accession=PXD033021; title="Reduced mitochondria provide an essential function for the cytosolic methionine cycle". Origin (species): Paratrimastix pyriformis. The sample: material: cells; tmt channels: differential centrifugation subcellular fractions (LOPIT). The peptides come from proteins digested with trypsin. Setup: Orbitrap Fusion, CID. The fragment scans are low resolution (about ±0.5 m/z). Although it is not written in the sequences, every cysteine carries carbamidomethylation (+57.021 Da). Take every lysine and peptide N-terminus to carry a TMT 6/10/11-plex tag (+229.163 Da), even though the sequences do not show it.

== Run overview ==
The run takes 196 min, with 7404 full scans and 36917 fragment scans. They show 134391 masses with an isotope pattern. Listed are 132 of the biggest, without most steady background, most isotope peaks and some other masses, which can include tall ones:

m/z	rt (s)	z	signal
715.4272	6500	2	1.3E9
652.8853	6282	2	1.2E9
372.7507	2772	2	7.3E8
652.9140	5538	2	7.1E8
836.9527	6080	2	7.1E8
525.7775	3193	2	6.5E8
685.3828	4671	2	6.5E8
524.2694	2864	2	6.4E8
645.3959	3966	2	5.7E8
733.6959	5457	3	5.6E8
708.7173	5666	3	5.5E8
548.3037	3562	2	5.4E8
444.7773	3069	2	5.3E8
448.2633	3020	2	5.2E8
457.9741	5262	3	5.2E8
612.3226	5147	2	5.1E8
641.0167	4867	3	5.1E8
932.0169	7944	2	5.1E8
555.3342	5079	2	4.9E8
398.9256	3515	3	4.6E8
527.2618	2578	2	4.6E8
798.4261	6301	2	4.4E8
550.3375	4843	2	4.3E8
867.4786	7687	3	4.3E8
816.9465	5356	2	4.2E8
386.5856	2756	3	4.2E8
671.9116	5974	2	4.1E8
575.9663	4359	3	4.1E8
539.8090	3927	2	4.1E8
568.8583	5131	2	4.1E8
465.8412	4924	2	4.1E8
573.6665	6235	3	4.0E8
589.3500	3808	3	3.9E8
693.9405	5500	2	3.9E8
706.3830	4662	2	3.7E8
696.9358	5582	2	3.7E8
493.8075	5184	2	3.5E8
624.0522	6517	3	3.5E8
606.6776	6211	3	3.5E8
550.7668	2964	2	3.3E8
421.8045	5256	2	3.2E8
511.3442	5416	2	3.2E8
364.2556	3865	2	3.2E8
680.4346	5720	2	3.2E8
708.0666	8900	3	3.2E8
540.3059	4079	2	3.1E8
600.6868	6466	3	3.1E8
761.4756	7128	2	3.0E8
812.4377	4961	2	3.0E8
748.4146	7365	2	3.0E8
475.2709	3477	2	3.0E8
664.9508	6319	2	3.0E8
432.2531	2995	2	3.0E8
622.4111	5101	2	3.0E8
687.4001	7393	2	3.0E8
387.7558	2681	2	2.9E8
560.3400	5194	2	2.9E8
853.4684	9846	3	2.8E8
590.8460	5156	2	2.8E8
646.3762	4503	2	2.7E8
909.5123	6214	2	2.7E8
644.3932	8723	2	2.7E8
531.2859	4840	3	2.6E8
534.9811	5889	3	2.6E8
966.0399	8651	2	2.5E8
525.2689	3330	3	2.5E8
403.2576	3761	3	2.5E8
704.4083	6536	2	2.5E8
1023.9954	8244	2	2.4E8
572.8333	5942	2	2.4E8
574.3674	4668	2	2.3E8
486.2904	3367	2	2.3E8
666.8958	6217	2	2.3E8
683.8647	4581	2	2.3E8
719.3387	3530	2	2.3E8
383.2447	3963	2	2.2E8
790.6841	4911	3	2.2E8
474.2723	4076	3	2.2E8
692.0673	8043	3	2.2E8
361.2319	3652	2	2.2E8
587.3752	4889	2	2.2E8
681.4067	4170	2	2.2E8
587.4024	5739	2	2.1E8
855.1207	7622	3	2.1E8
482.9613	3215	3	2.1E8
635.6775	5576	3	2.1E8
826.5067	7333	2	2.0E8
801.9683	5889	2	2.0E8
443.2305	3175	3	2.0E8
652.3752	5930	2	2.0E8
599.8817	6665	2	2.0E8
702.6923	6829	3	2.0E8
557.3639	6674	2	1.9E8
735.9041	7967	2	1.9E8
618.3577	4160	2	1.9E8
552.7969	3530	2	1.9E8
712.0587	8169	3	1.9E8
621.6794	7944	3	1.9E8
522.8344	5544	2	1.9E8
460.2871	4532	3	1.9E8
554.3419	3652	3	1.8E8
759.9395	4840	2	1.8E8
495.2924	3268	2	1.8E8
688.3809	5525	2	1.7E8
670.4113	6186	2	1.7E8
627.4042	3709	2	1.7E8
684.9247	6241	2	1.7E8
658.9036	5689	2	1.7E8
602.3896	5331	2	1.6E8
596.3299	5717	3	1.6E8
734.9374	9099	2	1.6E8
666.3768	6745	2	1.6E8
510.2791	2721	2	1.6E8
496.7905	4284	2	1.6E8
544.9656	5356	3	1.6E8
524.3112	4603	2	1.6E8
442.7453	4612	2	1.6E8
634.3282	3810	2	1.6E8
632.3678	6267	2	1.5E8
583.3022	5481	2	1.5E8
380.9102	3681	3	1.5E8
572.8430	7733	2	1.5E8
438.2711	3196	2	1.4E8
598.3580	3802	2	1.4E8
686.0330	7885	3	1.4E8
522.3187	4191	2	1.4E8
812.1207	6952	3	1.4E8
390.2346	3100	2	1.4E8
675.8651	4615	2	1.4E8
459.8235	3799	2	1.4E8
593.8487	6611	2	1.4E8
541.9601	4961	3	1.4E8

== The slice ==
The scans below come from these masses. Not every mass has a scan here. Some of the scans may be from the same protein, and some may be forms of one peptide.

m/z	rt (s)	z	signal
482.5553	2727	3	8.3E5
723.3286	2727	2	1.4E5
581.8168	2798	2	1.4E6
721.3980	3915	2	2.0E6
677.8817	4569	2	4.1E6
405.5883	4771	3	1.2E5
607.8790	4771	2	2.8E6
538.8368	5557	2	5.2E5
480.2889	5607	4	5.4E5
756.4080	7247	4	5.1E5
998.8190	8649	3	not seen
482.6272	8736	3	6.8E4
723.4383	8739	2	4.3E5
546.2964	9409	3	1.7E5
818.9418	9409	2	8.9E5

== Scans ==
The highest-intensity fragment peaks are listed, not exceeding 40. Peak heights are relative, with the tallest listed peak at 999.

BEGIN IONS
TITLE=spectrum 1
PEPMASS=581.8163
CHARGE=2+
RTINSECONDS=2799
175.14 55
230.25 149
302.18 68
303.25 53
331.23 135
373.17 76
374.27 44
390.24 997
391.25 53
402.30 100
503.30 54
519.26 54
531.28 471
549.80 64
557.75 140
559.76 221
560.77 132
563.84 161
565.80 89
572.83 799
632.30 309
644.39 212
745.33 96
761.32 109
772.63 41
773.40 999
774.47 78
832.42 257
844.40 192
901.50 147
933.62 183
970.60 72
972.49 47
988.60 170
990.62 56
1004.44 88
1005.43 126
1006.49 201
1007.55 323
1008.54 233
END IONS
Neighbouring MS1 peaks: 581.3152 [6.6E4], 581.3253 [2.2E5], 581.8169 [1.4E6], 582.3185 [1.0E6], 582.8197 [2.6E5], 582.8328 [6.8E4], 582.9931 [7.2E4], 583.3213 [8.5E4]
Match: TAEIEAGSR (firm)
Protein: Spermidine synthase (PAPYR_4153, A0ABQ8UKM0)
Assigned peaks: 175.14: y1, 390.24: y4, 519.26: y5, 632.30: y6, 761.32: y7, 832.42: y8, 331.23: b1, 402.30: b2, 531.28: b3, 644.39: b4, 773.40: b5, 844.40: b6, 901.50: b7, 988.60: b8, 302.18: y3-NH3, 373.17: y4-NH3, 970.60: b8-H2O, 503.30: a3, 572.83: p-H2O++, 391.25: y4 M+1, 774.47: b5 M+1

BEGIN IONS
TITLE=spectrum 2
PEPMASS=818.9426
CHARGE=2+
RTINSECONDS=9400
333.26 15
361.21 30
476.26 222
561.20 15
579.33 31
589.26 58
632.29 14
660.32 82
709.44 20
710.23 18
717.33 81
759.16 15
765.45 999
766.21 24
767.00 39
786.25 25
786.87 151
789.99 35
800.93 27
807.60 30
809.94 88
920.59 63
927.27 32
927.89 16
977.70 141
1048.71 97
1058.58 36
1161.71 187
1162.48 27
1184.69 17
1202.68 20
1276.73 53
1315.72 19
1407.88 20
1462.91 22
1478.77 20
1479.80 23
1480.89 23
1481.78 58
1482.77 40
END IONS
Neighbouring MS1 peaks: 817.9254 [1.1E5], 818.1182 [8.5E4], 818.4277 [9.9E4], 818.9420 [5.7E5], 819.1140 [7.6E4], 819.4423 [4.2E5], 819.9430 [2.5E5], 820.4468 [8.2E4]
Match: MDLAGPLMGSLFR (firm)
Protein: DNA-directed RNA polymerase subunit beta (PAPYR_7509, A0ABQ8UHD9)
Assigned peaks: 579.33: y5, 920.59: y8, 977.70: y9, 1048.71: y10, 1161.71: y11, 1276.73: y12, 361.21: b1, 476.26: b2, 589.26: b3, 660.32: b4, 717.33: b5, 1058.58: b8, 1202.68: b10, 1315.72: b11, 1462.91: b12, 1184.69: b10-H2O, 333.26: a1, 809.94: p-H2O++

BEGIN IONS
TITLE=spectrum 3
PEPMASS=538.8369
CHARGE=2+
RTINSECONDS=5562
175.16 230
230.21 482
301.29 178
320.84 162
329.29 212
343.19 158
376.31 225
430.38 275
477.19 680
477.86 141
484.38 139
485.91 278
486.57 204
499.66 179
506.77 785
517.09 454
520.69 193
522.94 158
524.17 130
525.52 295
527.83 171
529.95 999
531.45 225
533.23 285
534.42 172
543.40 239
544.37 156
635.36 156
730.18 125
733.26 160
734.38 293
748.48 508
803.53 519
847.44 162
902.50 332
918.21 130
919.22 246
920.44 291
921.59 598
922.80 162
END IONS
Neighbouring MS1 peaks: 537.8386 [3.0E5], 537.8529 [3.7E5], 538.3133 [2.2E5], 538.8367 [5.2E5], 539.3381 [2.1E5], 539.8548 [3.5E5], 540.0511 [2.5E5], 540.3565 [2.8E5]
Match: VTIPYVR (good)
Protein: DNA-directed RNA polymerase subunit beta (PAPYR_7509, A0ABQ8UHD9)
Assigned peaks: 175.16: y1, 748.48: y6, 329.29: b1, 430.38: b2, 543.40: b3, 803.53: b5, 902.50: b6, 301.29: a1, 529.95: p-H2O++

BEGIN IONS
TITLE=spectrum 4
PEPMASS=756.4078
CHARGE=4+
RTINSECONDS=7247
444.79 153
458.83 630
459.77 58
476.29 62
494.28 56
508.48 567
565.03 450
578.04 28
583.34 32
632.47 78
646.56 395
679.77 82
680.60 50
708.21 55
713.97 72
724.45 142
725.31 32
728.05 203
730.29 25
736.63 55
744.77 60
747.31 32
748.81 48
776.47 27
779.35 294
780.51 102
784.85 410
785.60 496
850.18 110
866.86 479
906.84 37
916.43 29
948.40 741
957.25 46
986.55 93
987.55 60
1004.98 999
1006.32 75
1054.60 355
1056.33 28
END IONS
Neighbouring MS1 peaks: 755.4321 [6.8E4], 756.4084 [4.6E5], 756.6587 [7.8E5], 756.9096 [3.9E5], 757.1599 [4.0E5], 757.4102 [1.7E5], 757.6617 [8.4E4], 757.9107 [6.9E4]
Match: MDTMAHVLYYPQKPLGITQAMR (firm)
Protein: DNA-directed RNA polymerase subunit beta (PAPYR_7509, A0ABQ8UHD9)
Assigned peaks: 986.55: y9, 736.63: y11++, 784.85: y12++, 866.86: y13++, 948.40: y14++, 1004.98: y15++, 850.18: y20+++, 476.29: b2, 708.21: b4, 779.35: b5, 916.43: b6, 458.83: b6++, 508.48: b7++, 565.03: b8++, 646.56: b9++, 679.77: b13+++, 728.05: b10++ or y11-NH3++, 780.51: b5 M+1, 987.55: y9 M+1

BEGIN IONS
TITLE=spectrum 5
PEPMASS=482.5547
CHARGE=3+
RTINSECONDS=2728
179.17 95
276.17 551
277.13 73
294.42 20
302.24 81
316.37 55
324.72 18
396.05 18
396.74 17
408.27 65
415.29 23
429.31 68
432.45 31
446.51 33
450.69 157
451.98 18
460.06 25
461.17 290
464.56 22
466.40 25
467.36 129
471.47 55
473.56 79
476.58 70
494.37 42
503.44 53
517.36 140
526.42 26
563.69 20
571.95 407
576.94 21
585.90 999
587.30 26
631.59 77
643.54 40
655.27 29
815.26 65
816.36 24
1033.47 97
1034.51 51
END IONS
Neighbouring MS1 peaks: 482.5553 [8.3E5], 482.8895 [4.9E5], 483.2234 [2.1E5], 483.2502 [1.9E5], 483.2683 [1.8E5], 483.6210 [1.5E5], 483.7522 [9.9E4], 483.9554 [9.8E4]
Match: YTHCEIHPC (firm)
Protein: DNA-directed RNA polymerase subunit beta (PAPYR_7509, A0ABQ8UHD9)
Assigned peaks: 179.17: y1, 276.17: y2, 526.42: y4, 655.27: y5, 815.26: y6, 408.27: y6++, 494.37: b2, 631.59: b3, 316.37: b3++, 461.17: b5++, 1033.47: b6, 517.36: b6++, 585.90: b7++, 576.94: b7-H2O++, 466.40: a2, 816.36: y6 M+1, 1034.51: b6 M+1

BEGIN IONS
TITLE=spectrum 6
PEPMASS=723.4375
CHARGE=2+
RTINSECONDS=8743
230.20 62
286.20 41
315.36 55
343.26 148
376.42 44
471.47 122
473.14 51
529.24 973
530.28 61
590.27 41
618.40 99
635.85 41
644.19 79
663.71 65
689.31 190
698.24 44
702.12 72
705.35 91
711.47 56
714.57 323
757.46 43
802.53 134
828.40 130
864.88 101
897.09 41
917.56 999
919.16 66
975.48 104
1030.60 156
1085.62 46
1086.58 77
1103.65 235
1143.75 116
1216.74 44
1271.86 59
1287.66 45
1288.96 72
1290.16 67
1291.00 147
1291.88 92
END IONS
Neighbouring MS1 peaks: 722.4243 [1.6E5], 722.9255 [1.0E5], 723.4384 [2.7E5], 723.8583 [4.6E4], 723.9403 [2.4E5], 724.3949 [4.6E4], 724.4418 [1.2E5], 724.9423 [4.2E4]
Match: LQFAIDLLQR (firm)
Protein: DNA-directed RNA polymerase subunit beta (PAPYR_7509, A0ABQ8UHD9)
Assigned peaks: 529.24: y4, 757.46: y6, 828.40: y7, 975.48: y8, 1103.65: y9, 343.26: b1, 471.47: b2, 618.40: b3, 689.31: b4, 802.53: b5, 917.56: b6, 1030.60: b7, 1143.75: b8, 1271.86: b9, 286.20: y2-NH3, 1085.62: y9-H2O, 1086.58: y9-NH3, 315.36: a1, 590.27: a3, 714.57: p-H2O++, 530.28: y4 M+1

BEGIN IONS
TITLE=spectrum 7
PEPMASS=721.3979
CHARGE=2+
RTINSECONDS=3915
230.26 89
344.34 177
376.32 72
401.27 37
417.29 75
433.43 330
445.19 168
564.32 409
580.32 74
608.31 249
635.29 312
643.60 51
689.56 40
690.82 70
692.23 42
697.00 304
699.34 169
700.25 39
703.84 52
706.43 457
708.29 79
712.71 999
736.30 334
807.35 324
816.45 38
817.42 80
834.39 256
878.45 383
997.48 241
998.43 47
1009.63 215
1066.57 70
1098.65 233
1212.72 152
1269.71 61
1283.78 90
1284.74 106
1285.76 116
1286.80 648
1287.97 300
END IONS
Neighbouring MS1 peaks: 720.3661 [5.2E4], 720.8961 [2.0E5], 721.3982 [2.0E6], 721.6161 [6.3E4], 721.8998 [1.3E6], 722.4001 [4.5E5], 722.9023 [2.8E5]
Match: NTYQAAMGK (firm)
Protein: DNA-directed RNA polymerase subunit beta (PAPYR_7509, A0ABQ8UHD9)
Assigned peaks: 376.32: y1, 433.43: y2, 564.32: y3, 635.29: y4, 706.43: y5, 834.39: y6, 997.48: y7, 1098.65: y8, 344.34: b1, 445.19: b2, 608.31: b3, 736.30: b4, 807.35: b5, 878.45: b6, 1009.63: b7, 1066.57: b8, 689.56: y5-NH3, 816.45: y6-H2O, 817.42: y6-NH3, 417.29: a2, 580.32: a3, 708.29: a4, 712.71: p-H2O++, 998.43: y7 M+1

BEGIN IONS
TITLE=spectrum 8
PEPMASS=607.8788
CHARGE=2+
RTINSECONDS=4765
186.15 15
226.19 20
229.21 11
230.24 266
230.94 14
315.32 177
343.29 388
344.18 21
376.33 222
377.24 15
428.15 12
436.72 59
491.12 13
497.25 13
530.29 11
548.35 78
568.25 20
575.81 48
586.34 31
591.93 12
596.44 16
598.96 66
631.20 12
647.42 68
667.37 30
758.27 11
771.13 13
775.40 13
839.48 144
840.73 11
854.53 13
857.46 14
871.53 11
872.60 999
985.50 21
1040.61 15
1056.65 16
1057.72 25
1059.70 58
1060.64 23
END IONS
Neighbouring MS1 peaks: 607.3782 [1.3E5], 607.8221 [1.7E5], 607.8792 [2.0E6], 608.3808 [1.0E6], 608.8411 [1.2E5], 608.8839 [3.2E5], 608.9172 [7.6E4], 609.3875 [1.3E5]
Match: IPQVGDK (good)
Protein: DNA-directed RNA polymerase subunit beta (PAPYR_7509, A0ABQ8UHD9)
Assigned peaks: 376.33: y1, 548.35: y3, 647.42: y4, 872.60: y6, 436.72: y6++, 343.29: b1, 667.37: b4, 839.48: b6, 315.32: a1, 598.96: p-H2O++, 377.24: y1 M+1

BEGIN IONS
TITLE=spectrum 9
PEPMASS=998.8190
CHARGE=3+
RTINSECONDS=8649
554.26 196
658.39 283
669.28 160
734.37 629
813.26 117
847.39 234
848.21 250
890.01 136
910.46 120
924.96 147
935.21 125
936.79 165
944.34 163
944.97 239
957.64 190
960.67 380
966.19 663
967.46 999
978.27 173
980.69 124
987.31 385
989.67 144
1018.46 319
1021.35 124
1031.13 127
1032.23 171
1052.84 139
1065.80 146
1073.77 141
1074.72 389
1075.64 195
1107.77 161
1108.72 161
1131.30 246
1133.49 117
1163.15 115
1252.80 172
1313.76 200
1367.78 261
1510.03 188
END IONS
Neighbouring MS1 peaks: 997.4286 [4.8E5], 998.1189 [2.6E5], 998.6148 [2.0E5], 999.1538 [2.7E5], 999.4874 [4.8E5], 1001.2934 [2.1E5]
Match: DLAELGECSYDQGGYFIIN(+0.98)GGEK (good)
Protein: DNA-directed RNA polymerase subunit beta (PAPYR_7509, A0ABQ8UHD9)
Assigned peaks: 734.37: y5, 960.67: y7, 1107.77: y8, 658.39: b4, 957.64: b7, 1367.78: b10, 1074.72: b17++, 1131.30: b18++, 1252.80: y9-H2O, 1065.80: b17-H2O++

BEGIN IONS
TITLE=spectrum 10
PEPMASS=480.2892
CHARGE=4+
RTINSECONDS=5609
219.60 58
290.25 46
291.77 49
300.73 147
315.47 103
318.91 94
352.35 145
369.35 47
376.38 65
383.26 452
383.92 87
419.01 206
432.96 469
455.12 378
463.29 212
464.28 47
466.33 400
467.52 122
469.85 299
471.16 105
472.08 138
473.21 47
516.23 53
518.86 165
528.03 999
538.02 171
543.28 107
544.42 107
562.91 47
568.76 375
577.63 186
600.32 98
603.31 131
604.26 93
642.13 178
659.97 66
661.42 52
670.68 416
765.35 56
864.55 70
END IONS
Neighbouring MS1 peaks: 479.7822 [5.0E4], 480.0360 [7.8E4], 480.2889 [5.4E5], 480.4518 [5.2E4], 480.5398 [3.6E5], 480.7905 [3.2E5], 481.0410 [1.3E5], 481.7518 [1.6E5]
Match: VHLGEVPIMLHSK (firm)
Protein: DNA-directed RNA polymerase subunit beta (PAPYR_7509, A0ABQ8UHD9)
Assigned peaks: 376.38: y1, 463.29: y2, 600.32: y3, 300.73: y3++, 528.03: y7++, 352.35: y7+++, 577.63: y8++, 642.13: y9++, 670.68: y10++, 466.33: b2, 290.25: b3++, 318.91: b4++, 765.35: b5, 383.26: b5++, 864.55: b6, 432.96: b6++, 538.02: b8++, 603.31: b9++, 659.97: b10++, 518.86: y7-H2O++, 661.42: y10-H2O++, 464.28: y2 M+1, 467.52: b2 M+1

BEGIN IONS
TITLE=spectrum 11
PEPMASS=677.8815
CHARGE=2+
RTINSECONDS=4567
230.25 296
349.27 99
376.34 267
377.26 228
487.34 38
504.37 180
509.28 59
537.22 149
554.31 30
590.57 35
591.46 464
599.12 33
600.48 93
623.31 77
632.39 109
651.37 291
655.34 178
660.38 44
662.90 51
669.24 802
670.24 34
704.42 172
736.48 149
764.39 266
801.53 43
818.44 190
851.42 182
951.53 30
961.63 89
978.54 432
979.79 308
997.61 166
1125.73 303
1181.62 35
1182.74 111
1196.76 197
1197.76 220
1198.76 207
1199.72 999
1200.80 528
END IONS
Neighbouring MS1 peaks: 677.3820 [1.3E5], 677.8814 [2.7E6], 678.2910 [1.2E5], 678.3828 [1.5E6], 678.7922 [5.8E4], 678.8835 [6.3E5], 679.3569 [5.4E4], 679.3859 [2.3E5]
Match: FCNLSQK (firm)
Protein: DNA-directed RNA polymerase subunit beta (PAPYR_7509, A0ABQ8UHD9)
Assigned peaks: 376.34: y1, 504.37: y2, 591.46: y3, 704.42: y4, 818.44: y5, 978.54: y6, 377.26: b1, 537.22: b2, 651.37: b3, 764.39: b4, 851.42: b5, 487.34: y2-NH3, 801.53: y5-NH3, 349.27: a1, 509.28: a2, 623.31: a3, 951.53: a6, 961.63: b6-H2O or y6-NH3, 669.24: p-H2O++

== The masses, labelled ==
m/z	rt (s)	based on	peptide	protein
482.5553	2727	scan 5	YTHCEIHPC	DNA-directed RNA polymerase subunit beta (A0ABQ8UHD9)
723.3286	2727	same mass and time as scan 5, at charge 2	YTHCEIHPC	DNA-directed RNA polymerase subunit beta (A0ABQ8UHD9)
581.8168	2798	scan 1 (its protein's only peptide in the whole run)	TAEIEAGSR	Spermidine synthase (A0ABQ8UKM0) (rests on one peptide)
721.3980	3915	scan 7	NTYQAAMGK	DNA-directed RNA polymerase subunit beta (A0ABQ8UHD9)
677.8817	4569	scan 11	FCNLSQK	DNA-directed RNA polymerase subunit beta (A0ABQ8UHD9)
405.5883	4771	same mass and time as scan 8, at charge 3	IPQVGDK	DNA-directed RNA polymerase subunit beta (A0ABQ8UHD9)
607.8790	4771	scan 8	IPQVGDK	DNA-directed RNA polymerase subunit beta (A0ABQ8UHD9)
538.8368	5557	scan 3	VTIPYVR	DNA-directed RNA polymerase subunit beta (A0ABQ8UHD9)
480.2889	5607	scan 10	VHLGEVPIMLHSK	DNA-directed RNA polymerase subunit beta (A0ABQ8UHD9)
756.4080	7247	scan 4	MDTMAHVLYYPQKPLGITQAMR	DNA-directed RNA polymerase subunit beta (A0ABQ8UHD9)
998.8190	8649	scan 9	DLAELGECSYDQGGYFIIN(+0.98)GGEK	DNA-directed RNA polymerase subunit beta (A0ABQ8UHD9)
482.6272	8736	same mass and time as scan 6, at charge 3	LQFAIDLLQR	DNA-directed RNA polymerase subunit beta (A0ABQ8UHD9)
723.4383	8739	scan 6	LQFAIDLLQR	DNA-directed RNA polymerase subunit beta (A0ABQ8UHD9)
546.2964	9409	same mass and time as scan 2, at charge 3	MDLAGPLMGSLFR	DNA-directed RNA polymerase subunit beta (A0ABQ8UHD9)
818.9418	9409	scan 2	MDLAGPLMGSLFR	DNA-directed RNA polymerase subunit beta (A0ABQ8UHD9)

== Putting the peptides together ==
- Scans 2, 3, 4, 5, 6, 7, 8, 9, 10 and 11: 10 peptides of DNA-directed RNA polymerase subunit beta (PAPYR_7509, A0ABQ8UHD9). These scans cover residues 149-168, 172-194, 257-263, 335-344, 392-404, 701-709, 730-738, 752-773 and 934-940 of its 1202 residues.